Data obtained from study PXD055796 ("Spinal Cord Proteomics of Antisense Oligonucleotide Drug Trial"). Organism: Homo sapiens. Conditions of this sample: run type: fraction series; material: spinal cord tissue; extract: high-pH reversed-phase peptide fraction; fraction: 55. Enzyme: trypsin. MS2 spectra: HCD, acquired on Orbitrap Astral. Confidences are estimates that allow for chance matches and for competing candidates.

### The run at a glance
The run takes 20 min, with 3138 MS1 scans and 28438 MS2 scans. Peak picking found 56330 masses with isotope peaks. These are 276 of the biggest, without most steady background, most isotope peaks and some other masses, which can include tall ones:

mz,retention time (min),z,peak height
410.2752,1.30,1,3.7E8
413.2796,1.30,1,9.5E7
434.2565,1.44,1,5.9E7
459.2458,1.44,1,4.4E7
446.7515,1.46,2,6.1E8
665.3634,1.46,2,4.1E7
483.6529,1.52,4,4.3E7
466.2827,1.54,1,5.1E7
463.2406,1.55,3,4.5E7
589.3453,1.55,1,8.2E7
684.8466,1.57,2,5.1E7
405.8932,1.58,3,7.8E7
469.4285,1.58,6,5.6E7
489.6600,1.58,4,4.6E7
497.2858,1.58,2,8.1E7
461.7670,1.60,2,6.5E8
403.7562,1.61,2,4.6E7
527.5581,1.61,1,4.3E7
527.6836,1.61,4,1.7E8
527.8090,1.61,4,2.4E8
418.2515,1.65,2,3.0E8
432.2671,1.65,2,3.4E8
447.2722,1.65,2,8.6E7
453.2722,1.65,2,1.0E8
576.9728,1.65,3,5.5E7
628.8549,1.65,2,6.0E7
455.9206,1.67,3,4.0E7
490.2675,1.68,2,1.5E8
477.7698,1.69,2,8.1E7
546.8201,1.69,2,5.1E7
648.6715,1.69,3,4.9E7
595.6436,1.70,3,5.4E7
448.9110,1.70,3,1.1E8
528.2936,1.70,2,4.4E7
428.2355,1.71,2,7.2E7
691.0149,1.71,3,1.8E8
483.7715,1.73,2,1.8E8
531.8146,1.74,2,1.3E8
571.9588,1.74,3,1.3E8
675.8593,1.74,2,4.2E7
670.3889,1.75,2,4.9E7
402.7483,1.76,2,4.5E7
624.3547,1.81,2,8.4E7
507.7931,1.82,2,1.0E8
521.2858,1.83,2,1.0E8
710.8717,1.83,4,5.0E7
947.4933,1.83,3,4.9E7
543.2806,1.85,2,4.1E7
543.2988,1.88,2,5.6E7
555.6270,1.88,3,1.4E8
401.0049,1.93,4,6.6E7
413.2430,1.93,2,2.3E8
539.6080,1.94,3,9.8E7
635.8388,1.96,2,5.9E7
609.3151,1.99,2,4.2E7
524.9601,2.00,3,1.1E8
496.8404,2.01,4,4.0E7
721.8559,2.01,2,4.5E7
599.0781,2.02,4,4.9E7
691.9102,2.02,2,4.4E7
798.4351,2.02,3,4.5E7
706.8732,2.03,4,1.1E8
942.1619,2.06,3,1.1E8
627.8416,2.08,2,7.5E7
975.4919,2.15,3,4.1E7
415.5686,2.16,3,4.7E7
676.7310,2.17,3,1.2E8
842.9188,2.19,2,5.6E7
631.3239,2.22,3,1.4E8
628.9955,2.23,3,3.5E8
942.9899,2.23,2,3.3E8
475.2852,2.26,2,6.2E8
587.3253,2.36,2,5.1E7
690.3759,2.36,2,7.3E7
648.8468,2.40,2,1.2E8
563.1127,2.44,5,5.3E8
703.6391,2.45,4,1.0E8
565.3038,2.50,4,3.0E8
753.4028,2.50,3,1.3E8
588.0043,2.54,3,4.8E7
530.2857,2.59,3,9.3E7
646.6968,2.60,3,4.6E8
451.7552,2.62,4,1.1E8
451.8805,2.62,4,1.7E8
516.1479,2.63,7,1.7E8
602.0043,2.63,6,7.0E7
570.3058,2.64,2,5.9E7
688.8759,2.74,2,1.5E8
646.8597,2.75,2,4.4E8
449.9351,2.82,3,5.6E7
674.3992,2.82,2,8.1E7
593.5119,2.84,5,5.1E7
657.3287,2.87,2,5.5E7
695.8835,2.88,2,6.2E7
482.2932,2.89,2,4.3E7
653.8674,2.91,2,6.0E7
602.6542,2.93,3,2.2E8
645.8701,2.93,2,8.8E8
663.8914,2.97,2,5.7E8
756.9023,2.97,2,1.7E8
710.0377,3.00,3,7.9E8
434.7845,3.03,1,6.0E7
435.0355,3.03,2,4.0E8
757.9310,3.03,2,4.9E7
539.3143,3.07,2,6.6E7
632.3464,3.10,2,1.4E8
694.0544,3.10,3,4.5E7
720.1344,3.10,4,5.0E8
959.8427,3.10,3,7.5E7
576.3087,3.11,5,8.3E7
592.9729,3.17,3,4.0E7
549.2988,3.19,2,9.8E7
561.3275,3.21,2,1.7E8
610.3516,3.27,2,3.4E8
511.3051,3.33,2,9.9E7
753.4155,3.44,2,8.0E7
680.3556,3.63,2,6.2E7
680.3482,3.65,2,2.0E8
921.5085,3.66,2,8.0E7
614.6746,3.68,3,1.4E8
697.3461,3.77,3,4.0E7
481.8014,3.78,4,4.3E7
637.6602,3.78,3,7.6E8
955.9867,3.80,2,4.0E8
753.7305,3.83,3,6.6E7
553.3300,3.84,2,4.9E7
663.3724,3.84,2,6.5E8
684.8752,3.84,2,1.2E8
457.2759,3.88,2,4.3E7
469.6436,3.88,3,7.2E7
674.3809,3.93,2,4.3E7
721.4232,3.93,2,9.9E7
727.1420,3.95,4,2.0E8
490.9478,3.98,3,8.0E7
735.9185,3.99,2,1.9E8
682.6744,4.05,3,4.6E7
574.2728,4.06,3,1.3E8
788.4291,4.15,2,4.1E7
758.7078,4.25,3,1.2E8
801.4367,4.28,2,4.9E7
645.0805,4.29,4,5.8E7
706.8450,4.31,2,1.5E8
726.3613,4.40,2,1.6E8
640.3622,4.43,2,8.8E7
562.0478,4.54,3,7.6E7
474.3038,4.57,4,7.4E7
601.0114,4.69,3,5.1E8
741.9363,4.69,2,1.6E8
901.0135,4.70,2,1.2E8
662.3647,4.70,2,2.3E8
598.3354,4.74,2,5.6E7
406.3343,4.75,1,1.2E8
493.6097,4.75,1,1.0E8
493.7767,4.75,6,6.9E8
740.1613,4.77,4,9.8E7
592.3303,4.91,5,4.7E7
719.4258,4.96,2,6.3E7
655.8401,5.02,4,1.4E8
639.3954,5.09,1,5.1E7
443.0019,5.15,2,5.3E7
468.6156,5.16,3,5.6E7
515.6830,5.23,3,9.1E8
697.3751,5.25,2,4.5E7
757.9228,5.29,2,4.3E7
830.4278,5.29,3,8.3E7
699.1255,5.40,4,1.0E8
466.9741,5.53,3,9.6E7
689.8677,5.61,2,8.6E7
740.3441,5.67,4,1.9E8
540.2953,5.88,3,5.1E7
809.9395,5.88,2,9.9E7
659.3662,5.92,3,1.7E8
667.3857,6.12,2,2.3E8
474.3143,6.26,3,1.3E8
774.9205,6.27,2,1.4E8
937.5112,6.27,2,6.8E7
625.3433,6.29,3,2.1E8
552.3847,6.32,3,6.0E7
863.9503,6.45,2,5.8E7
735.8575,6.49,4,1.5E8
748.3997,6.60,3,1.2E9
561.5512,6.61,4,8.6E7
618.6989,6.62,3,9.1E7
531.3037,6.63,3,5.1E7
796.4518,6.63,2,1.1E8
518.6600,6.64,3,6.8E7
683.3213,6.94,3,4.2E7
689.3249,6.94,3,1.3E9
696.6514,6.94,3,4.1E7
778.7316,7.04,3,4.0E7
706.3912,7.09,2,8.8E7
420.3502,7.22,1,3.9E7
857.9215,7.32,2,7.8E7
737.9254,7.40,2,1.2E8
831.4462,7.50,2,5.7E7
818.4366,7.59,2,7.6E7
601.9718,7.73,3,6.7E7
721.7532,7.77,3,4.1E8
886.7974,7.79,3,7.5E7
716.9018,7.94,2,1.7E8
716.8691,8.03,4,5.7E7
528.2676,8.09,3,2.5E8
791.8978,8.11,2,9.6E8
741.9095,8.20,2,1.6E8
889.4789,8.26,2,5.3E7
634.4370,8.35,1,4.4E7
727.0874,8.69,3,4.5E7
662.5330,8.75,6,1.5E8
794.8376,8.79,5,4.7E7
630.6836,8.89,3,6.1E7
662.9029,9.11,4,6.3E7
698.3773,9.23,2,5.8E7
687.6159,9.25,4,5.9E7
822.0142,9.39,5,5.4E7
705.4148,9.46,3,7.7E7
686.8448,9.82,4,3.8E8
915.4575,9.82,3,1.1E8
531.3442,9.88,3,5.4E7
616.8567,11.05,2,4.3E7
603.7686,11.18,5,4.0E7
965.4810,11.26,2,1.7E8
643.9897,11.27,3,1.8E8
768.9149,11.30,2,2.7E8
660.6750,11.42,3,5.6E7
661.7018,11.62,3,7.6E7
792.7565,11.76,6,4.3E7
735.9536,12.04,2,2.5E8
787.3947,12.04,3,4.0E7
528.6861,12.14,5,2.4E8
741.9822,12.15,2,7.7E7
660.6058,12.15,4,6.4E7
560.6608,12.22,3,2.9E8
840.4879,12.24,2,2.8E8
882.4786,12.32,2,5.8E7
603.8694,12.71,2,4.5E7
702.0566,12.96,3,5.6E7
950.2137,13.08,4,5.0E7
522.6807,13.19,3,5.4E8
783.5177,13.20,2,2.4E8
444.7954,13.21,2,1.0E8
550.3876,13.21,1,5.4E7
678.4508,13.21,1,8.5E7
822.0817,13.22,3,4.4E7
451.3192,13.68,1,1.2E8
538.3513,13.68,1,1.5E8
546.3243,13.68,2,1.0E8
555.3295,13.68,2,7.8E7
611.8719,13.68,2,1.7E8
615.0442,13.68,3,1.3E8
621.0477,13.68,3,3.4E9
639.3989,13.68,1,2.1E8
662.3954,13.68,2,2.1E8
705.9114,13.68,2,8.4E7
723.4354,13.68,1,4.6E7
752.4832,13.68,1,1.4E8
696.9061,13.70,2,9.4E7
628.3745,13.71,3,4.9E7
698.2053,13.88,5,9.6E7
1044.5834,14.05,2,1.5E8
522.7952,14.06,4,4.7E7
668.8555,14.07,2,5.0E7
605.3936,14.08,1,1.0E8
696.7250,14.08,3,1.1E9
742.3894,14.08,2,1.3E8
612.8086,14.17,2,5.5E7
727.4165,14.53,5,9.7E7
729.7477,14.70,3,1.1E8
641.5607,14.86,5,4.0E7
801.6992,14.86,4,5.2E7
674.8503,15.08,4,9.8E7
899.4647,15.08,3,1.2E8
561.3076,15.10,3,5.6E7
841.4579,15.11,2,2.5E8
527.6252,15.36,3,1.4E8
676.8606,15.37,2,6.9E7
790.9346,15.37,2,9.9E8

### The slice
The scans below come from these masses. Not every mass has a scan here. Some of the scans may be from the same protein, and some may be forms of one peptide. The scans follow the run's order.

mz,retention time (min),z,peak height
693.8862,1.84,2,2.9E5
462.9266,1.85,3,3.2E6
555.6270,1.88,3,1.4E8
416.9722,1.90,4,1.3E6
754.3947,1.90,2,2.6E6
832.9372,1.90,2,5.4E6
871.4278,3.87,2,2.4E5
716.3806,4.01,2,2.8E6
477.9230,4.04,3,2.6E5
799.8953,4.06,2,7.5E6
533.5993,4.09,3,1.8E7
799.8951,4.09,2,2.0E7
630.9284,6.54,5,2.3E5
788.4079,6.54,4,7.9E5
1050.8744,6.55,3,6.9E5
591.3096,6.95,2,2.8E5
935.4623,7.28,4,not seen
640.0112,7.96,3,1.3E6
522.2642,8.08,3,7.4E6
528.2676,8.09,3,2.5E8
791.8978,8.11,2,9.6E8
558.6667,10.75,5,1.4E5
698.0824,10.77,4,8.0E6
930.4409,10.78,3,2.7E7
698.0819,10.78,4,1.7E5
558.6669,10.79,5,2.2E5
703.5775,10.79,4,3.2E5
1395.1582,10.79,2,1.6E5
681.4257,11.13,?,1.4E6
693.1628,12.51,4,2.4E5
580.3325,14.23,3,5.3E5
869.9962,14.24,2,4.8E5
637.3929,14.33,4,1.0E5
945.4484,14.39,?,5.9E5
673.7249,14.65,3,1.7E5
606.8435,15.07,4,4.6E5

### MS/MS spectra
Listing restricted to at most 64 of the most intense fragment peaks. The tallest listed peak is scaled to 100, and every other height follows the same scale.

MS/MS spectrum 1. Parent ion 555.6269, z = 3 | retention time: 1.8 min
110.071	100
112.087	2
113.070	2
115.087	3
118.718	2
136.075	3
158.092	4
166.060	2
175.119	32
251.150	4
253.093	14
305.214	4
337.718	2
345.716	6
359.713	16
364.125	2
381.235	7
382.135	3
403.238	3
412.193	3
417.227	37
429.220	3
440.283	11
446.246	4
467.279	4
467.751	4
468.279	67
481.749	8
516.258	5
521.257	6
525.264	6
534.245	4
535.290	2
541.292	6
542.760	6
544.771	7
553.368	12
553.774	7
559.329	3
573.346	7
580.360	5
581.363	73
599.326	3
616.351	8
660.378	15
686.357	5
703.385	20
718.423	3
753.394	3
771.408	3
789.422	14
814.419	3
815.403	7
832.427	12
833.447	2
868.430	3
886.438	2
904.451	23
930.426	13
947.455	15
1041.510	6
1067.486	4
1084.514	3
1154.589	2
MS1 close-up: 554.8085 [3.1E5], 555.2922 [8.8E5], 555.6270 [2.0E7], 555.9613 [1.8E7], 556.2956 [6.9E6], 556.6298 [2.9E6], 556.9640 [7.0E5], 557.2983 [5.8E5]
Ion assignments: {"y(1)": 175.119, "y(3)": 446.246, "y(4)": 559.329, "y(5)": 616.351, "y(6)": 703.385, "y(7)": 832.427, "y(8)": 947.455, "y(9)": 1084.514, "y(9)(2+)": 542.760, "b(1)": 468.279, "b(2)": 581.363, "b(3)": 718.423, "b(3)(2+)": 359.713, "b(4)": 833.447, "b(4)(2+)": 417.227, "b(5)(2+)": 481.749, "b(6)(2+)": 525.264, "b(7)(2+)": 553.774, "y(1)-NH3": 158.092, "y(3)-NH3": 429.220, "y(5)-NH3": 599.326, "y(6)-NH3": 686.357, "y(7)-H2O": 814.419, "y(7)-NH3": 815.403, "y(8)-NH3": 930.426, "y(9)-NH3": 1067.486, "y(9)-NH3(2+)": 534.245, "b(6)-H2O(2+)": 516.258, "b(7)-H2O(2+)": 544.771, "a(1)": 440.283, "a(2)": 553.368, "int LH": 251.150, "int HD": 253.093, "int HDE-H2O": 364.125, "int HDE": 382.135, "imm. H": 110.071, "imm. R-NH3": 112.087, "imm. Y": 136.075, "cleaved tag": 305.214}
Likeliest peptide: (tmtpro)-YLHDESGLNR(cit)R (prob. 0.85); or something else (prob. 0.15)
Protein: Septin-2 (SEPTIN2, Q15019)

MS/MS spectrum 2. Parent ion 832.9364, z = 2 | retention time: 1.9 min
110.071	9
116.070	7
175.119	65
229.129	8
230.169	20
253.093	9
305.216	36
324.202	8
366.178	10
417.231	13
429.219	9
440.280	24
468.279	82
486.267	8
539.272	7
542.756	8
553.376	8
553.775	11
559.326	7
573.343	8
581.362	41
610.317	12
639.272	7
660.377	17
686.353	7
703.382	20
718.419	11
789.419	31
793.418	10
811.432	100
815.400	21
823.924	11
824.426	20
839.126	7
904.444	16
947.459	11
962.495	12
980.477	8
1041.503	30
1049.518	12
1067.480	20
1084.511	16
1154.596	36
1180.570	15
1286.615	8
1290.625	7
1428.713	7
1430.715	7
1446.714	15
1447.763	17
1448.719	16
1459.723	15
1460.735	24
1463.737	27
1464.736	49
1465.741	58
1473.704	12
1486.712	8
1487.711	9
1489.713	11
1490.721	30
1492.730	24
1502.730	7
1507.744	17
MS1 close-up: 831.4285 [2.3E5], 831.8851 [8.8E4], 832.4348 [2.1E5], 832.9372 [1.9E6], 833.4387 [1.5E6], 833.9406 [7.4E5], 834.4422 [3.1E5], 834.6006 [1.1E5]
The same neutral mass as scan 1, in a different charge state and at about the same time. Shared peaks include that scan's b(3), b(7)(2+), y(1), y(4), y(6), y(8), y(9) and y(9)(2+).
Ion assignments: {"y(1)": 175.119, "y(4)": 559.326, "y(6)": 703.382, "y(8)": 947.459, "y(9)": 1084.511, "y(9)(2+)": 542.756, "b(1)": 468.279, "b(2)": 581.362, "b(3)": 718.419, "b(5)": 962.495, "b(6)": 1049.518, "b(7)(2+)": 553.775, "b(8)(2+)": 610.317, "y(3)-NH3": 429.219, "y(6)-NH3": 686.353, "y(7)-NH3": 815.400, "y(9)-NH3": 1067.480, "y(10)-NH3": 1180.570, "a(1)": 440.280, "prec-H2O(2+)": 823.924, "prec-NH3(2+)": 824.426, "int LHD": 366.178, "imm. H": 110.071, "cleaved tag": 305.216}
Likeliest peptide: (tmtpro)-YLHDESGLNR(cit)R (prob. 0.95)
Protein: Septin-2 (SEPTIN2, Q15019)

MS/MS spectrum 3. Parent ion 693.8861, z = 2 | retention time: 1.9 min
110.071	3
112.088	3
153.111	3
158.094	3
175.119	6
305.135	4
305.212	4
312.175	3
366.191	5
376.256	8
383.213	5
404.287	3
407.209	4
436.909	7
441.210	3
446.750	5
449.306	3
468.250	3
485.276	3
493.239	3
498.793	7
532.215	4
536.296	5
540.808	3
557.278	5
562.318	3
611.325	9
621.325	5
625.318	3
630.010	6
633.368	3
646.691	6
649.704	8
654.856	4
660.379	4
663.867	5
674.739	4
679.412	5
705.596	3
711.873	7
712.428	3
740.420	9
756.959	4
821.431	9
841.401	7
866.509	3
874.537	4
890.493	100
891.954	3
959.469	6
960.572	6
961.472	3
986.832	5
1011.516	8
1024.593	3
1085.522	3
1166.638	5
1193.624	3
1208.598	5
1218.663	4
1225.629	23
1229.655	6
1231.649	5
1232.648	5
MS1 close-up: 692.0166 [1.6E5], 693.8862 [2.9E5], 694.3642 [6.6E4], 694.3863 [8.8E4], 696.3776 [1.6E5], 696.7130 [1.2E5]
Ion assignments: {"y(1)": 175.119, "y(2)": 312.175, "y(3)": 383.213, "y(5)": 611.325, "y(9)": 1011.516, "b(1)": 376.256, "y(1)-NH3": 158.094, "y(3)-NH3": 366.191, "y(8)-NH3(2+)": 441.210, "imm. H": 110.071, "imm. R-NH3": 112.088, "cleaved tag": 305.212}
Likeliest peptide: (tmtpro)-ALTGEVEAHR (prob. 0.90)
Protein: Spectrin beta chain, non-erythrocytic 4 (SPTBN4, Q9H254)

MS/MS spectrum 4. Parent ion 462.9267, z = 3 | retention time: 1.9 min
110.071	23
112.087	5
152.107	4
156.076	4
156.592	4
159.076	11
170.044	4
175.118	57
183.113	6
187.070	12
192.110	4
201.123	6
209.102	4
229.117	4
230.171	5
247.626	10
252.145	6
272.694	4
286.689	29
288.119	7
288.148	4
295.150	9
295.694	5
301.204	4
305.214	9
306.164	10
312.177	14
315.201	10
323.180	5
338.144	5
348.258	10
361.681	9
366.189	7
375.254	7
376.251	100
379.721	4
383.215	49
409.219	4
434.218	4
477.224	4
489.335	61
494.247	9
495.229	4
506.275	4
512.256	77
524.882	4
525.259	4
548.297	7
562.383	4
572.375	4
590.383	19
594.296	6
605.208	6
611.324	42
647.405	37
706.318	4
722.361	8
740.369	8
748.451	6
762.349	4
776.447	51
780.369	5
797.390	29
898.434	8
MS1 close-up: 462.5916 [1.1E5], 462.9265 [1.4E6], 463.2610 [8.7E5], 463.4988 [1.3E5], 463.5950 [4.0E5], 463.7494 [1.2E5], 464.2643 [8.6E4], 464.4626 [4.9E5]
Same neutral mass as scan 3, in a different charge state and at about the same time. The peaks in common include that scan's b(1), y(1), y(2), y(3) and y(5).
Ion assignments: {"y(1)": 175.118, "y(2)": 312.177, "y(2)(2+)": 156.592, "y(3)": 383.215, "y(3)(2+)": 192.110, "y(4)": 512.256, "y(5)": 611.324, "y(5)(2+)": 306.164, "y(6)": 740.369, "y(7)": 797.390, "y(8)": 898.434, "b(1)": 376.251, "b(2)": 489.335, "b(3)": 590.383, "b(4)": 647.405, "b(5)": 776.447, "y(2)-NH3": 295.150, "y(3)-NH3": 366.189, "y(4)-H2O": 494.247, "y(4)-NH3": 495.229, "y(4)-H2O(2+)": 247.626, "y(5)-NH3": 594.296, "y(6)-H2O": 722.361, "y(6)-H2O(2+)": 361.681, "y(7)-NH3": 780.369, "b(3)-H2O": 572.375, "a(1)": 348.258, "a(3)": 562.383, "a(5)": 748.451, "int TG": 159.076, "int GE": 187.070, "int EV-CO": 201.123, "int AH": 209.102, "int EV": 229.117, "int TGE": 288.119, "int EAH": 338.144, "imm. H": 110.071, "imm. R-NH3": 112.087, "cleaved tag": 305.214}
Likeliest peptide: (tmtpro)-ALTGEVEAHR (prob. 0.99)
Protein: Spectrin beta chain, non-erythrocytic 4 (SPTBN4, Q9H254)

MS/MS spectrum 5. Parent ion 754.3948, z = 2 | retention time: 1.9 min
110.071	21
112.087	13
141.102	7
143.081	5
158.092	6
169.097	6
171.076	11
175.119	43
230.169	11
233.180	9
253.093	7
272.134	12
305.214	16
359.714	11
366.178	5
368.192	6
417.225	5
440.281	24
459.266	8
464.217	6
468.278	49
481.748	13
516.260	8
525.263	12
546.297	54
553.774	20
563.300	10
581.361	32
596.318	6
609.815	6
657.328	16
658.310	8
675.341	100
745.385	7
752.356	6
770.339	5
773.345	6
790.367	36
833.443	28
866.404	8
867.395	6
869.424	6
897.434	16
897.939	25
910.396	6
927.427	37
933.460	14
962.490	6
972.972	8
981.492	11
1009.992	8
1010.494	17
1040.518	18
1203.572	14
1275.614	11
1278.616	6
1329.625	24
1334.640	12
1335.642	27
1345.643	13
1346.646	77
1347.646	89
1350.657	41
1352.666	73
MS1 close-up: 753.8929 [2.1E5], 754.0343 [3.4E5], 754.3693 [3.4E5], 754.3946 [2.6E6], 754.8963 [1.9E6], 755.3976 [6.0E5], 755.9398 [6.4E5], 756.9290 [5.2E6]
Relative to scan 2, the neutral mass is about 157.08 Da lighter. The peaks in common include that scan's b(1), b(2), b(5), b(7)(2+) and y(1). Shifted by that mass, divided by the ion's charge: that scan's y(6) to 546.297 (y(5) here), y(8) to 790.367 (y(7) here), y(9) to 927.427 (y(8) here), y(9)(2+) to 464.217 (y(8)(2+) here).
Ion assignments: {"y(1)": 175.119, "y(4)": 459.266, "y(5)": 546.297, "y(6)": 675.341, "y(7)": 790.367, "y(8)": 927.427, "y(8)(2+)": 464.217, "y(9)": 1040.518, "b(1)": 468.278, "b(2)": 581.361, "b(4)": 833.443, "b(5)": 962.490, "b(5)(2+)": 481.748, "b(6)(2+)": 525.263, "b(7)(2+)": 553.774, "y(1)-NH3": 158.092, "y(2)-NH3": 272.134, "y(6)-H2O": 657.328, "y(6)-NH3": 658.310, "y(7)-NH3": 773.345, "y(8)-NH3": 910.396, "b(6)-H2O(2+)": 516.260, "a(1)": 440.281, "prec-H2O(2+)": 745.385, "int HD": 253.093, "int LHD": 366.178, "imm. H": 110.071, "imm. R-NH3": 112.087, "cleaved tag": 305.214}
Likeliest peptide: (tmtpro)-YLHDESGLNR (prob. 0.99)
Protein: Septin-2 (SEPTIN2, Q15019)

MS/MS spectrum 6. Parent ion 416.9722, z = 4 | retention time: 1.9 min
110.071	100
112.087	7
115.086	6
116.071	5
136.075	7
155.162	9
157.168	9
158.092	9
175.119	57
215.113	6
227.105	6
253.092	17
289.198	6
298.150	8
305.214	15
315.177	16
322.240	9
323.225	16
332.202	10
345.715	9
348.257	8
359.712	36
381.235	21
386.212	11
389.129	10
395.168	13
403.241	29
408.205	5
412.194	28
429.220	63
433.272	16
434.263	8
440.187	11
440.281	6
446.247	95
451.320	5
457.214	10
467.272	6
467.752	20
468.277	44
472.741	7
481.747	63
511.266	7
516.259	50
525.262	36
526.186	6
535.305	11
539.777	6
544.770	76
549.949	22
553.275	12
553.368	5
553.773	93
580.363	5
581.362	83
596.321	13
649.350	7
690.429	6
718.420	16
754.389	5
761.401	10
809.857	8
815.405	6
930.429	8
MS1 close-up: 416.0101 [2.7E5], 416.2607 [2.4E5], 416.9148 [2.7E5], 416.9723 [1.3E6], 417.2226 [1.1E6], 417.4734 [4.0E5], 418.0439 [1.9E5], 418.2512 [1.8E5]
Same neutral mass as scan 1, at another charge and at about the same time. Shared peaks include that scan's b(2), b(3), b(3)(2+), b(5)(2+), b(6)(2+), b(7)(2+), y(1) and y(3).
Ion assignments: {"y(1)": 175.119, "y(2)": 332.202, "y(3)": 446.247, "b(1)": 468.277, "b(2)": 581.362, "b(3)": 718.420, "b(3)(2+)": 359.712, "b(5)(2+)": 481.747, "b(6)(2+)": 525.262, "b(7)(2+)": 553.773, "y(1)-NH3": 158.092, "y(2)-NH3": 315.177, "y(3)-NH3": 429.220, "y(3)-NH3(2+)": 215.113, "y(7)-NH3": 815.405, "y(7)-NH3(2+)": 408.205, "y(8)-NH3": 930.429, "b(5)-H2O(2+)": 472.741, "b(6)-H2O(2+)": 516.259, "b(7)-H2O(2+)": 544.770, "a(1)": 440.281, "a(2)": 553.368, "a(3)": 690.429, "int HD": 253.092, "int DESG": 389.129, "imm. H": 110.071, "imm. R-NH3": 112.087, "imm. Y": 136.075, "cleaved tag": 305.214}
Likeliest peptide: (tmtpro)-YLHDESGLNR(cit)R (prob. 0.90)
Protein: Septin-2 (SEPTIN2, Q15019)

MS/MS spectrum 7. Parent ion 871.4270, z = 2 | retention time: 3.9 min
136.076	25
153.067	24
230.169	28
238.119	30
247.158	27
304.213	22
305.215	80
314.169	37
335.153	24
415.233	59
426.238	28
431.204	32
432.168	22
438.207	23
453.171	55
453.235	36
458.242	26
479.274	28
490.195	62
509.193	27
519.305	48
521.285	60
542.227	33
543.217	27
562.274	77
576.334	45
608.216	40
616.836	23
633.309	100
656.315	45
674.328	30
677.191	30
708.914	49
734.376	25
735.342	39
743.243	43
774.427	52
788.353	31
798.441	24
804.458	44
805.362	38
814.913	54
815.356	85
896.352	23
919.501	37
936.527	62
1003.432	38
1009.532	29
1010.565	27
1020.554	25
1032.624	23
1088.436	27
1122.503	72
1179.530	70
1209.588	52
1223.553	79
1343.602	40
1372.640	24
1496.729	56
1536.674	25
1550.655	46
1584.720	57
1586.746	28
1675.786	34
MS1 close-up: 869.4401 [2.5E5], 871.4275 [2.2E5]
Ion assignments: {"y(2)": 335.153, "y(4)": 562.274, "y(5)": 633.309, "y(7)": 805.362, "y(10)": 1122.503, "y(11)": 1223.553, "b(2)": 519.305, "b(5)": 774.427, "y(3)-NH3": 432.168, "b(6)-H2O": 919.501, "int PGYGD": 490.195, "imm. Y": 136.076, "cleaved tag": 305.215}
Likeliest peptide: (tmtpro)-VDTPGYGDAINC(cam)R (prob. 0.99)
Protein: Septin-2 (SEPTIN2, Q15019)

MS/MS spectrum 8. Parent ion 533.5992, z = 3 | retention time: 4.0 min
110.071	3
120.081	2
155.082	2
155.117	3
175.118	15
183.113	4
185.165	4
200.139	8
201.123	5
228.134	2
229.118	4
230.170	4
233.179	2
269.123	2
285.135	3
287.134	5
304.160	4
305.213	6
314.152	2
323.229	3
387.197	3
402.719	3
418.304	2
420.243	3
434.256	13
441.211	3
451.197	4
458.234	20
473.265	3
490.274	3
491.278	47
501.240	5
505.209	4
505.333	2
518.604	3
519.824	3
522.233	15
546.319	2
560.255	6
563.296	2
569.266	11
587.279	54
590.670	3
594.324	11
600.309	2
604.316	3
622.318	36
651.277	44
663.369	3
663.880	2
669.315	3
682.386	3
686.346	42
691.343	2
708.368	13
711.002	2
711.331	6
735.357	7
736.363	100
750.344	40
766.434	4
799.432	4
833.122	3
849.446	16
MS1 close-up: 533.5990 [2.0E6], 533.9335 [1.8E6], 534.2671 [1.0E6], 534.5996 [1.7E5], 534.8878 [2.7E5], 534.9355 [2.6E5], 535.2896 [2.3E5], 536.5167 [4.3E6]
Ion assignments: {"y(1)": 175.118, "y(2)": 304.160, "y(3)": 451.197, "y(4)": 522.233, "y(5)": 651.277, "y(6)": 750.344, "b(1)": 434.256, "b(2)": 491.278, "b(3)": 622.318, "b(4)": 736.363, "b(5)": 849.446, "y(2)-NH3": 287.134, "y(3)-CH4SO": 387.197, "y(4)-CH4SO": 458.234, "y(4)-NH3": 505.209, "y(5)-CH4SO": 587.279, "y(6)-CH4SO": 686.346, "y(7)-CH4SO": 799.432, "b(2)-H2O": 473.265, "a(3)": 594.324, "a(4)": 708.368, "int NI-CO": 200.139, "int VE-CO": 201.123, "int NI": 228.134, "int VE": 229.118, "cleaved tag": 305.213}
Likeliest peptide: (tmtpro)-EGMNIVEAM(ox)ER (prob. 0.99)
Protein: Peptidyl-prolyl cis-trans isomerase A (PPIA, P62937)

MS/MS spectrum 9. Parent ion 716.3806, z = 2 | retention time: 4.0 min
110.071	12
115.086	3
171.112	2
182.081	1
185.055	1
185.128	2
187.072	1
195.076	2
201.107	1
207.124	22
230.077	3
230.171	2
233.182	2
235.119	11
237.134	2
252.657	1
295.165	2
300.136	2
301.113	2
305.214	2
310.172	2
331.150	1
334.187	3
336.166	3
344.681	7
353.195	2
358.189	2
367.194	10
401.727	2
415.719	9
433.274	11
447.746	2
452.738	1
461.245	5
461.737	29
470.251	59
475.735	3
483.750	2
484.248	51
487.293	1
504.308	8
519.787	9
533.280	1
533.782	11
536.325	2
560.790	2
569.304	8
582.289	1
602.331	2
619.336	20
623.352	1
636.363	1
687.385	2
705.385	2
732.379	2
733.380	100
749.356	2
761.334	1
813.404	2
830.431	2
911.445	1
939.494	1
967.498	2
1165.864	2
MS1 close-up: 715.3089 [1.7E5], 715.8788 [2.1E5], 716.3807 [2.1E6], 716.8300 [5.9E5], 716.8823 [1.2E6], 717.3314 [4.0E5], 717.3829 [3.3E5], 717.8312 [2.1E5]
Ion assignments: {"y(1)": 182.081, "y(2)": 295.165, "y(5)": 602.331, "b(1)": 433.274, "b(2)": 504.308, "b(3)": 619.336, "b(4)": 733.380, "b(5)": 830.431, "b(6)": 967.498, "b(6)(2+)": 484.248, "b(7)(2+)": 533.782, "b(8)(2+)": 569.304, "b(5)-NH3": 813.404, "b(6)-NH3(2+)": 475.735, "b(8)-NH3(2+)": 560.790, "a(4)": 705.385, "a(6)": 939.494, "int VA": 171.112, "int AL": 185.128, "int AD": 187.072, "int PH-CO": 207.124, "int DN": 230.077, "int PH": 235.119, "int HV": 237.134, "int ADN": 301.113, "int PHV": 334.187, "imm. H": 110.071, "cleaved tag": 305.214}
Likeliest peptide: (tmtpro)-QADNPHVALY (prob. 0.99)
Protein: Hypoxia up-regulated protein 1 (HYOU1, Q9Y4L1)

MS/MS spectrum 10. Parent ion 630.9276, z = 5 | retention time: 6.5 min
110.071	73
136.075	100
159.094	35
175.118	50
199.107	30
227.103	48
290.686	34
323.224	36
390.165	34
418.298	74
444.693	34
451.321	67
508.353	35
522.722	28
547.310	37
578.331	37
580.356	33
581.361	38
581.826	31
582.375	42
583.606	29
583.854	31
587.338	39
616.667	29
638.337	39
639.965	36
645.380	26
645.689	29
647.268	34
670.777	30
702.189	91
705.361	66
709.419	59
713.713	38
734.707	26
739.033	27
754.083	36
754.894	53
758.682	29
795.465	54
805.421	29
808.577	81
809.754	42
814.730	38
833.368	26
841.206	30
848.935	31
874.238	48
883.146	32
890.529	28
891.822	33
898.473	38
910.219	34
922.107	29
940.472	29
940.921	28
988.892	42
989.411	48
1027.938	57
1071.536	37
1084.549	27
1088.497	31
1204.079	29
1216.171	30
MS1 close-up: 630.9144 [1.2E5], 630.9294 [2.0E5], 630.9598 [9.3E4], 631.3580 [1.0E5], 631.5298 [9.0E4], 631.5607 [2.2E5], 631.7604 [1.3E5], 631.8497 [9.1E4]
Ion assignments: {"y(1)": 451.321, "y(10)(2+)": 754.894, "y(11)(2+)": 805.421, "y(12)(2+)": 848.935, "y(13)(2+)": 898.473, "y(18)(3+)": 814.730, "b(1)": 418.298, "b(2)": 581.361, "b(3)": 709.419, "int PEY": 390.165, "int PEYQE": 647.268, "imm. Y": 136.075}
Likeliest peptide: (tmtpro)-LYQPEYQEVSTEEQREEISGK(tmtpro) (prob. 0.90)
Protein: Hypoxia up-regulated protein 1 (HYOU1, Q9Y4L1)

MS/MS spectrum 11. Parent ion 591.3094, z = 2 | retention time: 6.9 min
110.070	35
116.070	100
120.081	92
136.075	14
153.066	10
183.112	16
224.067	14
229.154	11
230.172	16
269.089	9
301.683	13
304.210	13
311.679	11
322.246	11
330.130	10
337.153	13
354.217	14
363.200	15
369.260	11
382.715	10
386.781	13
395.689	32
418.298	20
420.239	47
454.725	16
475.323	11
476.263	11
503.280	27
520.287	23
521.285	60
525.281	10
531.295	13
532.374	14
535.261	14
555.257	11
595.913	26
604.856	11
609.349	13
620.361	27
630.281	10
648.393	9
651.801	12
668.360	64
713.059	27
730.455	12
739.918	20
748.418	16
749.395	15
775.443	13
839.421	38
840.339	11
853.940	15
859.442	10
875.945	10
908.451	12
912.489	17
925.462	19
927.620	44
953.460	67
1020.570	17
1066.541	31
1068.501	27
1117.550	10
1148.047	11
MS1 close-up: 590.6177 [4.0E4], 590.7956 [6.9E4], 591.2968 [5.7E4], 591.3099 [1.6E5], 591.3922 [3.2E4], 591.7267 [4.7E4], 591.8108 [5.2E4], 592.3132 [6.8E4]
Ion assignments: {"y(1)": 116.070, "y(2)": 229.154, "b(1)": 420.239, "b(2)": 521.285, "b(3)": 668.360, "b(5)": 839.421, "b(6)": 953.460, "b(7)": 1066.541, "b(2)-H2O": 503.280, "a(6)": 925.462, "imm. F": 120.081}
Likeliest peptide: (tmtpro)-DTFNGNLP (prob. 0.98)
Protein: Mannose-6-phosphate isomerase (MPI, P34949)

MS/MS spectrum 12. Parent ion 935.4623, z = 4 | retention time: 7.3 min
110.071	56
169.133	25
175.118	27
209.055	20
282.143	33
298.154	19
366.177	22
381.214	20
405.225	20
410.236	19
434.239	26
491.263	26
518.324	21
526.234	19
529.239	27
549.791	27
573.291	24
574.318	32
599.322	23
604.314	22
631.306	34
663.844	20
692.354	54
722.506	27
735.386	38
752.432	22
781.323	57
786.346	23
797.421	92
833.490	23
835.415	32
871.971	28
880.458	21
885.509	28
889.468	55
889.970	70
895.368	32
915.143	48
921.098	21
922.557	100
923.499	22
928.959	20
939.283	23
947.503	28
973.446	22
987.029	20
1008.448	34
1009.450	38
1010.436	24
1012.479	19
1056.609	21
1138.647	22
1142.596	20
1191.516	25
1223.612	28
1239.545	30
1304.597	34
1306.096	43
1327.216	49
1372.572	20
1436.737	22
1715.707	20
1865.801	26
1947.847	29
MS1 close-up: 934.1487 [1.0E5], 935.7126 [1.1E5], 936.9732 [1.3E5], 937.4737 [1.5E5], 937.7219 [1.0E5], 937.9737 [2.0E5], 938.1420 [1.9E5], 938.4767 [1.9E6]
Ion assignments: {"y(1)": 175.118, "y(8)": 781.323, "y(9)": 895.368, "y(10)": 1008.448, "y(13)": 1304.597, "b(7)(2+)": 549.791, "b(8)(2+)": 599.322, "b(9)(2+)": 663.844, "b(10)(2+)": 692.354, "b(12)(2+)": 797.421, "b(14)(2+)": 889.468, "b(14)-H2O(2+)": 880.458, "int PSP": 282.143, "int EHV": 366.177, "int PSPV": 381.214, "int PAQL": 410.236, "imm. H": 110.071, "b(14)(2+) iso1": 889.970, "y(10) iso1": 1009.450}
Likeliest peptide: (tmtpro)-VTPTEEHVEGPLPSPVTN(deam)GTSPAQLNGGSAC(cam)SSR (prob. 0.65); or (tmtpro)-VTPTEEHVEGPLPSPVTNGTSPAQLNGGSAC(cam)SSR selected as M+1 (prob. 0.25)
A deamidated peptide is hard to tell from a heavier isotope of the unmodified one.
Protein: Na(+)/H(+) exchange regulatory cofactor NHE-RF2 (NHERF2, Q15599)

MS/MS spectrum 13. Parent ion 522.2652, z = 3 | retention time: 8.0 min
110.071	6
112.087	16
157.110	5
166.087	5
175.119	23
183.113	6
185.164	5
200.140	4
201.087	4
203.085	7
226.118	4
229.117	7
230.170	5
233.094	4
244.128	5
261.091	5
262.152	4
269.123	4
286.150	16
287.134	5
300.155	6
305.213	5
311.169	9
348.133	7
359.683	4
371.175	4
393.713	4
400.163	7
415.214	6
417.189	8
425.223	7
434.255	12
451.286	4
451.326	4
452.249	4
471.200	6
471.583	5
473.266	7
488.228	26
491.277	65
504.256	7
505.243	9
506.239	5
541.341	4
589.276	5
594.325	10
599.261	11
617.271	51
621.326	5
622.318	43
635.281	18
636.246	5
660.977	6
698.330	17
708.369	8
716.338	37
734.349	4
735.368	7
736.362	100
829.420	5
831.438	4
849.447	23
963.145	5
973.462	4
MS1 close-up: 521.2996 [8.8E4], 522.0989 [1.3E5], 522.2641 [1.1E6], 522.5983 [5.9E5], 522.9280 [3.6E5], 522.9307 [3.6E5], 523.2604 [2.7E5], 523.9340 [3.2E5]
Ion assignments: -
Likeliest peptide: unassigned

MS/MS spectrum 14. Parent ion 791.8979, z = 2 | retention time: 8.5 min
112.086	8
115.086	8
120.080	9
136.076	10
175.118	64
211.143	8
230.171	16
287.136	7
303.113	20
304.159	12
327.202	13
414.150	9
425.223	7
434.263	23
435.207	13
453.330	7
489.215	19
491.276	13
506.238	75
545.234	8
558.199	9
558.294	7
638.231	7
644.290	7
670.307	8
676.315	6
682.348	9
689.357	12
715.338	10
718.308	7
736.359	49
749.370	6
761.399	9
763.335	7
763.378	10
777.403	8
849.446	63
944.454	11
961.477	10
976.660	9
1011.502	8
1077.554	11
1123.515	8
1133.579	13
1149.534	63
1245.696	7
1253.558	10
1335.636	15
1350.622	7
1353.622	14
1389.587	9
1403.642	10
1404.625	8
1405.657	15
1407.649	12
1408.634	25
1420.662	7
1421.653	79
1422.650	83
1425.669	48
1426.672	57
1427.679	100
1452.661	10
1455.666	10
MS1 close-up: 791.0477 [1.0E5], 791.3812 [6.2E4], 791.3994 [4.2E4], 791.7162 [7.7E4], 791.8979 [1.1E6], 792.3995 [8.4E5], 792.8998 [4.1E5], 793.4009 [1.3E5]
Compared with scan 8, the neutral mass is about 15.99 Da lighter. Recurring here: scan 8's b(2), b(4), b(5), y(1) and y(2). Moved by the same mass: scan 8's y(3) to 435.207, y(4) to 506.238.
Ion assignments: {"y(1)": 175.118, "y(2)": 304.159, "y(3)": 435.207, "y(4)": 506.238, "y(8)": 961.477, "y(10)": 1149.534, "b(2)": 491.276, "b(4)": 736.359, "b(5)": 849.446, "b(7)": 1077.554, "y(2)-NH3": 287.136, "y(4)-NH3": 489.215, "y(8)-NH3": 944.454, "int GMN": 303.113, "int NIV": 327.202, "imm. R-NH3": 112.086}
Likeliest peptide: (tmtpro)-EGMNIVEAMER (prob. 0.99)
Protein: Peptidyl-prolyl cis-trans isomerase A (PPIA, P62937)

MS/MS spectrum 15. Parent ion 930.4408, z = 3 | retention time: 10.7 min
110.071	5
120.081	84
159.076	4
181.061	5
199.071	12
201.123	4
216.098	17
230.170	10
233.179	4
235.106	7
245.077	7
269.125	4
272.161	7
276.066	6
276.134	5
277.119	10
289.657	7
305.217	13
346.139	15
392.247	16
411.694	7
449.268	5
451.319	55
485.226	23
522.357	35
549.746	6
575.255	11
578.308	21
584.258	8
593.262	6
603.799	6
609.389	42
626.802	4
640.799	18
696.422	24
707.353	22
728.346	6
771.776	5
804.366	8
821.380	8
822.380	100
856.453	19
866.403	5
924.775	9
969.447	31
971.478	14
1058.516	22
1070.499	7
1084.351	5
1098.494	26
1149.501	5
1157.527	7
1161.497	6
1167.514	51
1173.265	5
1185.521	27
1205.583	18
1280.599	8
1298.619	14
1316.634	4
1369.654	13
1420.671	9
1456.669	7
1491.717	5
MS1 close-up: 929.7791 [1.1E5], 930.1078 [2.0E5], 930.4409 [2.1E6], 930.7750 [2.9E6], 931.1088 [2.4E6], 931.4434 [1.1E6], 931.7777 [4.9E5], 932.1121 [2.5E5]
Ion assignments: {"y(1)": 451.319, "y(2)": 522.357, "y(3)": 609.389, "y(4)": 696.422, "y(5)": 856.453, "y(6)": 971.478, "y(7)": 1058.516, "y(8)": 1205.583, "y(10)": 1420.671, "y(11)": 1491.717, "b(1)": 392.247, "b(2)": 449.268, "b(3)": 578.308, "b(4)": 707.353, "b(5)": 822.380, "b(6)": 969.447, "b(7)": 1098.494, "b(8)": 1185.521, "b(9)": 1298.619, "b(10)": 1369.654, "b(11)": 1456.669, "b(5)-H2O": 804.366, "b(8)-H2O": 1167.514, "b(9)-H2O": 1280.599, "a(7)": 1070.499, "a(8)": 1157.527, "prec-NH3(3+)": 924.775, "int AS": 159.076, "int SL": 201.123, "int SQ": 216.098, "int FS": 235.106, "int ED": 245.077, "int SLA": 272.161, "int DC(cam)": 276.066, "int QF": 276.134, "int FE": 277.119, "imm. F": 120.081, "cleaved tag": 305.217}
Likeliest peptide: (tmtpro)-SGEEDFESLASQFSDC(cam)SSAK(tmtpro) (prob. 0.99)
Protein: Peptidyl-prolyl cis-trans isomerase NIMA-interacting 1 (PIN1, Q13526)

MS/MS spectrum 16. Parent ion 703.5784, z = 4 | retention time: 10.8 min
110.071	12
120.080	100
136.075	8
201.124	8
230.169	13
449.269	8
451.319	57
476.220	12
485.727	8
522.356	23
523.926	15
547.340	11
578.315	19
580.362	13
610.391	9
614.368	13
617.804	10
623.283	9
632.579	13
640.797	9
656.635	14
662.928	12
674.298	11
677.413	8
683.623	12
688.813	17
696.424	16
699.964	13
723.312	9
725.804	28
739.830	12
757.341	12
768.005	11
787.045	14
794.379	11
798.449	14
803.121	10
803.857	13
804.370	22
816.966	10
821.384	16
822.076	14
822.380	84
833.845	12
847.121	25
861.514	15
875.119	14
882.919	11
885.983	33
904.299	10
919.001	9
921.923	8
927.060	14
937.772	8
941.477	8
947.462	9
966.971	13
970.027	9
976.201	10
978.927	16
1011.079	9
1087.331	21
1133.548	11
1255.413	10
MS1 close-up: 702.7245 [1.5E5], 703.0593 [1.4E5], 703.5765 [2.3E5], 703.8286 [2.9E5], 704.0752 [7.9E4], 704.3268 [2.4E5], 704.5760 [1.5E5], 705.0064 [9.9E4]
Ion assignments: {"y(1)": 451.319, "y(2)": 522.356, "y(4)": 696.424, "y(11)(2+)": 757.341, "y(14)(2+)": 921.923, "b(2)": 449.269, "b(3)": 578.315, "b(5)": 822.380, "b(5)-H2O": 804.370, "prec(3+)": 937.772, "imm. F": 120.080}
Likeliest peptide: (tmtpro)-SGEEDFESLASQFSDC(cam)SSAK(tmtpro) with a sodium ion in place of a proton (+21.982 Da) (unlocalised) (prob. 0.40); or something else (prob. 0.60)
Protein: Peptidyl-prolyl cis-trans isomerase NIMA-interacting 1 (PIN1, Q13526), if the peptide is right

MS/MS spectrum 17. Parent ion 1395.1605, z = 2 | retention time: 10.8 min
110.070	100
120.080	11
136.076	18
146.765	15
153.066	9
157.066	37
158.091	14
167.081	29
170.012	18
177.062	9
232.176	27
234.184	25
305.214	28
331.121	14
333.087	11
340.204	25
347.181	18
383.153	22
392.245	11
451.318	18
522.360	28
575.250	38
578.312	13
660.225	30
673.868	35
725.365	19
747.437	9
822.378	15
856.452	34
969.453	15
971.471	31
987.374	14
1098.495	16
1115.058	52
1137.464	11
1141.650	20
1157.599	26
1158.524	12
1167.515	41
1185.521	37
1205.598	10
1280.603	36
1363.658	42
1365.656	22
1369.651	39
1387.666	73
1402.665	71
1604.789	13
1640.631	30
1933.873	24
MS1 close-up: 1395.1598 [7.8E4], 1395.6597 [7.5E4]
Same neutral mass as scan 15, in a different charge state and at about the same time. Recurring here: scan 15's b(7), b(8), b(10), y(1), y(2), y(5), y(6) and y(8).
Ion assignments: {"y(1)": 451.318, "y(2)": 522.360, "y(5)": 856.452, "y(6)": 971.471, "y(8)": 1205.598, "y(12)": 1604.789, "b(1)": 392.245, "b(3)": 578.312, "b(5)": 822.378, "b(6)": 969.453, "b(7)": 1098.495, "b(8)": 1185.521, "b(10)": 1369.651, "b(15)": 1933.873, "y(10)-H2O": 1402.665, "b(8)-H2O": 1167.515, "b(9)-H2O": 1280.603, "imm. F": 120.080, "cleaved tag": 305.214}
Likeliest peptide: (tmtpro)-SGEEDFESLASQFSDC(cam)SSAK(tmtpro) (prob. 0.99)
Protein: Peptidyl-prolyl cis-trans isomerase NIMA-interacting 1 (PIN1, Q13526)

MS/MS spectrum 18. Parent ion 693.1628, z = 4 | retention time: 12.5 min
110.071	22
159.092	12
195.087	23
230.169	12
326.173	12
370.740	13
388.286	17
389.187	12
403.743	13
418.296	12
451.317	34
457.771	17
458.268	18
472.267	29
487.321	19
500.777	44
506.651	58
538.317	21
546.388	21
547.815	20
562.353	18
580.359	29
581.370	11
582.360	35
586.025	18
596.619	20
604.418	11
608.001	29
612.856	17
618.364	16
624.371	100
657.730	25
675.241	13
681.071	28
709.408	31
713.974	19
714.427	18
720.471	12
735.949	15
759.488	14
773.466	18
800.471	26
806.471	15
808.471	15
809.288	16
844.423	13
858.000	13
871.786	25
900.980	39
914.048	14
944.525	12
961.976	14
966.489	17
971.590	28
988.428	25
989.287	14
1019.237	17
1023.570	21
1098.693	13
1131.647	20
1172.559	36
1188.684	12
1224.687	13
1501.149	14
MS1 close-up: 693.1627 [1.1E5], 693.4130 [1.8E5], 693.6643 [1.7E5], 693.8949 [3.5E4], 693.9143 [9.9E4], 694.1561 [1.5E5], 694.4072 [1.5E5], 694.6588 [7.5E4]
Ion assignments: {"y(1)": 451.317, "y(2)": 582.360, "y(4)": 800.471, "y(8)": 1224.687, "y(8)(2+)": 612.856, "y(11)(2+)": 914.048, "b(1)": 418.296, "b(5)": 806.471, "b(6)(2+)": 472.267, "b(7)(2+)": 500.777, "b(9)(2+)": 773.466, "b(11)(3+)": 586.025, "b(12)(3+)": 624.371, "b(14)(3+)": 681.071, "b(2)-H2O": 487.321, "imm. H": 110.071}
Likeliest peptide: (tmtpro)-ISPFGHGLK(tmtpro)PLDVAFMK(tmtpro) (prob. 0.99)
Protein: Septin-2 (SEPTIN2, Q15019)

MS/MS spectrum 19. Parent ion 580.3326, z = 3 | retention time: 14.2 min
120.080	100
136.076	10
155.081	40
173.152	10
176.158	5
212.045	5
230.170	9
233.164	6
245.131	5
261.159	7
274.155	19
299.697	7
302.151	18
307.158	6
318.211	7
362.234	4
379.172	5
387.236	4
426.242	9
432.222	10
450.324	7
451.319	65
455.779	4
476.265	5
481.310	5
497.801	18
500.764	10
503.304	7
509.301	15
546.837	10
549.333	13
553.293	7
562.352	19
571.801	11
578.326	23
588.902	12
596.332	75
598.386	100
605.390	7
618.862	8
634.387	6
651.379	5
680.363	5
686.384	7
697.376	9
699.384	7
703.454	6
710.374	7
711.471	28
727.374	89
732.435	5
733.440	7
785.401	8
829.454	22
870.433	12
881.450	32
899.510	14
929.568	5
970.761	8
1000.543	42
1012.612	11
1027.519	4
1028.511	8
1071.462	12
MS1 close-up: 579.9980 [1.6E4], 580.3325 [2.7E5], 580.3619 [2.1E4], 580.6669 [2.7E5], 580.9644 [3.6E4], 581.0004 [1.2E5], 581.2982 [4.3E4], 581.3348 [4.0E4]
Ion assignments: {"y(1)": 451.319, "y(2)": 598.386, "y(2)(2+)": 299.697, "y(3)": 711.471, "y(6)": 1012.612, "b(1)": 362.234, "b(2)": 509.301, "b(3)": 596.332, "b(4)": 727.374, "b(6)": 881.450, "b(7)": 1028.511, "b(3)-H2O": 578.326, "a(2)": 481.310, "a(4)": 699.384, "int PG": 155.081, "int FL-CO": 233.164, "int FL": 261.159, "int PGF": 302.151, "imm. F": 120.080}
Likeliest peptide: (tmtpro)-GFSMPGFLFK(tmtpro) (prob. 0.99)
Protein: Triple functional domain protein (TRIO, O75962)

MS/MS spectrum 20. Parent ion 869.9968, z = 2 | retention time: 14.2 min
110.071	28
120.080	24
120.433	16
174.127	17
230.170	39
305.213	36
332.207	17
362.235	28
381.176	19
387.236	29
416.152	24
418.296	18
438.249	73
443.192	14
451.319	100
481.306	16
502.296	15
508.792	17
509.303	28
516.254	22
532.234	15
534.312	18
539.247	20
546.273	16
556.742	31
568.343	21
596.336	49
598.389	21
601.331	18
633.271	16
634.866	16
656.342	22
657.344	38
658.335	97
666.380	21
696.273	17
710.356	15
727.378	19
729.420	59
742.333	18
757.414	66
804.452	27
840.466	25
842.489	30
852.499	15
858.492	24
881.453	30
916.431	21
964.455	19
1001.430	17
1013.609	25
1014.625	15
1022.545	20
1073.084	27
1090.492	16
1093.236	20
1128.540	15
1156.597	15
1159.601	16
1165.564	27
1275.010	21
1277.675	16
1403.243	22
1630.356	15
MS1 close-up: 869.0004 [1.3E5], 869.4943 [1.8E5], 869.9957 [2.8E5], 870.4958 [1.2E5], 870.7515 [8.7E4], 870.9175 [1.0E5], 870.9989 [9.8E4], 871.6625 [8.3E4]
The same neutral mass as scan 19, at another charge and at about the same time. The peaks in common include that scan's b(1), b(2), b(3), b(4), b(6), y(1) and y(2).
Ion assignments: {"y(1)": 451.319, "y(2)": 598.389, "b(1)": 362.235, "b(2)": 509.303, "b(3)": 596.336, "b(4)": 727.378, "b(6)": 881.453, "a(2)": 481.306, "a(3)": 568.343, "imm. F": 120.080, "cleaved tag": 305.213}
Likeliest peptide: (tmtpro)-GFSMPGFLFK(tmtpro) (prob. 0.99)
Protein: Triple functional domain protein (TRIO, O75962)

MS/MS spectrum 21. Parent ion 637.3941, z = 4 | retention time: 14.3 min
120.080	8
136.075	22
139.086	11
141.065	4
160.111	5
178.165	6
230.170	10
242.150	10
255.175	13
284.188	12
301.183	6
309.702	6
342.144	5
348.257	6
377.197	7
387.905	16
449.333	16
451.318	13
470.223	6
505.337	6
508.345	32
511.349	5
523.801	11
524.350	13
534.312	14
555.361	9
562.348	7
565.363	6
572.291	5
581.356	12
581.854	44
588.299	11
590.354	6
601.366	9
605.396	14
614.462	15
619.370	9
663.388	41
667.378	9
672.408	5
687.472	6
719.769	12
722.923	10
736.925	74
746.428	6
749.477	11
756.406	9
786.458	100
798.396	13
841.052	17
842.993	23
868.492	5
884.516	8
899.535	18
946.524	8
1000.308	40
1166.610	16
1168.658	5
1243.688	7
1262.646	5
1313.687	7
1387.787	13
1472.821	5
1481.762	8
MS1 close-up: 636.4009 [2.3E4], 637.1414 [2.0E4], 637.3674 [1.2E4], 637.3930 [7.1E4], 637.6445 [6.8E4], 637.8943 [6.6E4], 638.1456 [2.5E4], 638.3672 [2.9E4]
Ion assignments: {"y(1)": 451.318, "y(2)": 508.345, "y(4)": 749.477, "b(4)(2+)": 524.350, "b(5)(2+)": 581.854, "b(6)(2+)": 663.388, "b(7)": 1472.821, "b(7)(2+)": 736.925, "b(8)(2+)": 786.458, "b(9)(2+)": 842.993, "b(10)(2+)": 899.535, "y(3)-NH3": 619.370, "int LQ": 242.150, "imm. F": 120.080, "imm. Y": 136.075}
Likeliest peptide: (tmtpro)-NK(tmtpro)PVDYFVLILQGK(tmtpro) (prob. 0.99)
Protein: Metal transporter CNNM2 (CNNM2, Q9H8M5)

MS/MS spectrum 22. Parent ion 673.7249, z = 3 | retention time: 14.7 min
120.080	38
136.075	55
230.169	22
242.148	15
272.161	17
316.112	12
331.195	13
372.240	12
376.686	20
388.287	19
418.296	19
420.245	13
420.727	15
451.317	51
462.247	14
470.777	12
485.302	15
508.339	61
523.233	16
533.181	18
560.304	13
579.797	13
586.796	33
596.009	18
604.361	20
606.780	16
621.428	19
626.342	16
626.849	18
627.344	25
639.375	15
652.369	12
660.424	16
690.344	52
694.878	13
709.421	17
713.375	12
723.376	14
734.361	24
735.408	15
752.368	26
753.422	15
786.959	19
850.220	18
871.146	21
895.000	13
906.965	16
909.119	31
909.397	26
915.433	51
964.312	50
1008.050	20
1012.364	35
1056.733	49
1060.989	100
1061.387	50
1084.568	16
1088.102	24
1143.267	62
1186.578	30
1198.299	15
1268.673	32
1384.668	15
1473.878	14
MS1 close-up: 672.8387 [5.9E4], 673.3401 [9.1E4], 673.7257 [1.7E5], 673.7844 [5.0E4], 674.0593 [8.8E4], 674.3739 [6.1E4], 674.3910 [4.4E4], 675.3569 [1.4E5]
Ion assignments: {"y(1)": 451.317, "y(2)": 508.339, "y(3)": 621.428, "b(3)": 752.368, "b(4)": 915.433, "b(7)": 1186.578, "b(3)-H2O": 734.361, "imm. Y": 136.075}
Likeliest peptide: (tmtpro)-C(cam)WTYLTGVILGK(tmtpro) (prob. 0.99)
Protein: Histone deacetylase 8 (HDAC8, Q9BY41)

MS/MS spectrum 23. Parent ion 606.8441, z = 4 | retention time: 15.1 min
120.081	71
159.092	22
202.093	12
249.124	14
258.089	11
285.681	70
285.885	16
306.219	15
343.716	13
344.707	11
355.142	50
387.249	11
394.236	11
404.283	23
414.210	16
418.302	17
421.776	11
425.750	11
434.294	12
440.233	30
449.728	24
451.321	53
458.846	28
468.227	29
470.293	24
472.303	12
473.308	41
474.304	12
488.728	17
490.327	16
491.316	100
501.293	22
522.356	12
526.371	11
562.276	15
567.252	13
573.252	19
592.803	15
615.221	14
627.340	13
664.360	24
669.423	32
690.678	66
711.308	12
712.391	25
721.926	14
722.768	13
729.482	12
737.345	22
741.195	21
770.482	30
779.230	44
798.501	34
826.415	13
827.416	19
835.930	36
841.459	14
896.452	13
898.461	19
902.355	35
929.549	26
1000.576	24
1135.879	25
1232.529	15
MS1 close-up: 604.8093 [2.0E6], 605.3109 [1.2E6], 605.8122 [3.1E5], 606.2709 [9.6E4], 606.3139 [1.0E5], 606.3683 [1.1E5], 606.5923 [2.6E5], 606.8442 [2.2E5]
Ion assignments: {"y(1)": 451.321, "y(2)": 522.356, "y(3)": 669.423, "y(4)": 770.482, "y(9)(2+)": 712.391, "b(1)": 404.283, "b(2)": 491.316, "b(5)": 798.501, "b(6)": 929.549, "b(7)": 1000.576, "y(1)-NH3": 434.294, "b(2)-H2O": 473.308, "int PPC(cam)": 355.142, "int PPC(cam)I": 468.227, "imm. F": 120.081, "imm. W": 159.092}
Likeliest peptide: (tmtpro)-VSPPLMAPPC(cam)IWTFAK(tmtpro) selected as M+1 (prob. 0.99)
Protein: Protein TMED8 (TMED8, Q6PL24)

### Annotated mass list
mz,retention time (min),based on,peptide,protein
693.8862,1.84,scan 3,(tmtpro)-ALTGEVEAHR,SPTBN4
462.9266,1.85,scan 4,(tmtpro)-ALTGEVEAHR,SPTBN4
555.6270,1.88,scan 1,(tmtpro)-YLHDESGLNR(cit)R,SEPTIN2
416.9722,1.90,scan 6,(tmtpro)-YLHDESGLNR(cit)R,SEPTIN2
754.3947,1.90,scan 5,(tmtpro)-YLHDESGLNR,SEPTIN2
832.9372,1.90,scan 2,(tmtpro)-YLHDESGLNR(cit)R,SEPTIN2
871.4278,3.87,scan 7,(tmtpro)-VDTPGYGDAINC(cam)R,SEPTIN2
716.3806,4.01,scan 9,(tmtpro)-QADNPHVALY,HYOU1
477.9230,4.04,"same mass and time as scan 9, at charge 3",(tmtpro)-QADNPHVALY,HYOU1
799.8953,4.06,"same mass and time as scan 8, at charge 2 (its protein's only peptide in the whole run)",(tmtpro)-EGMNIVEAM(ox)ER,PPIA (rests on one peptide)
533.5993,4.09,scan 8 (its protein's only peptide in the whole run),(tmtpro)-EGMNIVEAM(ox)ER,PPIA (rests on one peptide)
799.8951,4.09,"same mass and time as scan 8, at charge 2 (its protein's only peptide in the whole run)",(tmtpro)-EGMNIVEAM(ox)ER,PPIA (rests on one peptide)
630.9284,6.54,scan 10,(tmtpro)-LYQPEYQEVSTEEQREEISGK(tmtpro),HYOU1
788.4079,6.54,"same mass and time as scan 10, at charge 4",(tmtpro)-LYQPEYQEVSTEEQREEISGK(tmtpro),HYOU1
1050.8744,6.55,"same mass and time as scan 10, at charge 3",(tmtpro)-LYQPEYQEVSTEEQREEISGK(tmtpro),HYOU1
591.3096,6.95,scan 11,(tmtpro)-DTFNGNLP,MPI
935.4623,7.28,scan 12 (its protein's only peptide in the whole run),(tmtpro)-VTPTEEHVEGPLPSPVTN(deam)GTSPAQLNGGSAC(cam)SSR (uncertain),NHERF2 (rests on one peptide)
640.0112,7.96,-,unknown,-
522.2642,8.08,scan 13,unknown,-
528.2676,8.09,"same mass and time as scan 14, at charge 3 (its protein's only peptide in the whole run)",(tmtpro)-EGMNIVEAMER,PPIA (rests on one peptide)
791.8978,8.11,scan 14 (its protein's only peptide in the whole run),(tmtpro)-EGMNIVEAMER,PPIA (rests on one peptide)
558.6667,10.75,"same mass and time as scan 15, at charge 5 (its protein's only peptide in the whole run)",(tmtpro)-SGEEDFESLASQFSDC(cam)SSAK(tmtpro),PIN1 (rests on one peptide)
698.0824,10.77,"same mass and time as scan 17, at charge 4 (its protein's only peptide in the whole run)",(tmtpro)-SGEEDFESLASQFSDC(cam)SSAK(tmtpro),PIN1 (rests on one peptide)
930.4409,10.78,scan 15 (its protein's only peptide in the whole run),(tmtpro)-SGEEDFESLASQFSDC(cam)SSAK(tmtpro),PIN1 (rests on one peptide)
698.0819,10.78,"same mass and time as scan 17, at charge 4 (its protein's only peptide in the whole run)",(tmtpro)-SGEEDFESLASQFSDC(cam)SSAK(tmtpro),PIN1 (rests on one peptide)
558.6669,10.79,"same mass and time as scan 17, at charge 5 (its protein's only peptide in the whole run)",(tmtpro)-SGEEDFESLASQFSDC(cam)SSAK(tmtpro),PIN1 (rests on one peptide)
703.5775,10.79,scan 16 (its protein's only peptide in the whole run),"(tmtpro)-SGEEDFESLASQFSDC(cam)SSAK(tmtpro) plus a sodium ion in place of a proton (+21.982 Da), site not determined (only a guess)","PIN1, if the peptide is right (rests on one peptide)"
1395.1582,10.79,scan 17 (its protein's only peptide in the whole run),(tmtpro)-SGEEDFESLASQFSDC(cam)SSAK(tmtpro),PIN1 (rests on one peptide)
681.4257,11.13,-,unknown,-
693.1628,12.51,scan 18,(tmtpro)-ISPFGHGLK(tmtpro)PLDVAFMK(tmtpro),SEPTIN2
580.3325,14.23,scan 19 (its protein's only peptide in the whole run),(tmtpro)-GFSMPGFLFK(tmtpro),TRIO (rests on one peptide)
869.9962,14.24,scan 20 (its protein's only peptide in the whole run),(tmtpro)-GFSMPGFLFK(tmtpro),TRIO (rests on one peptide)
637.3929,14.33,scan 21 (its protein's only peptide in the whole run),(tmtpro)-NK(tmtpro)PVDYFVLILQGK(tmtpro),CNNM2 (rests on one peptide)
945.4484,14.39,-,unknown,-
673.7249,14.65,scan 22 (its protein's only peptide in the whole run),(tmtpro)-C(cam)WTYLTGVILGK(tmtpro),HDAC8 (rests on one peptide)
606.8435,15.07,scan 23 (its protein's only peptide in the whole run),(tmtpro)-VSPPLMAPPC(cam)IWTFAK(tmtpro) selected as M+1,TMED8 (rests on one peptide)

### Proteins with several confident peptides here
- Scans 1, 2, 5, 6, 7 and 18: 4 peptides of Septin-2 (SEPTIN2, Q15019). These scans cover residues 100-112, 129-139 and 153-169 of its 361 residues.
- Scans 9 and 10: 2 peptides of Hypoxia up-regulated protein 1 (HYOU1, Q9Y4L1). These scans cover residues 107-116 and 754-774 of its 999 residues.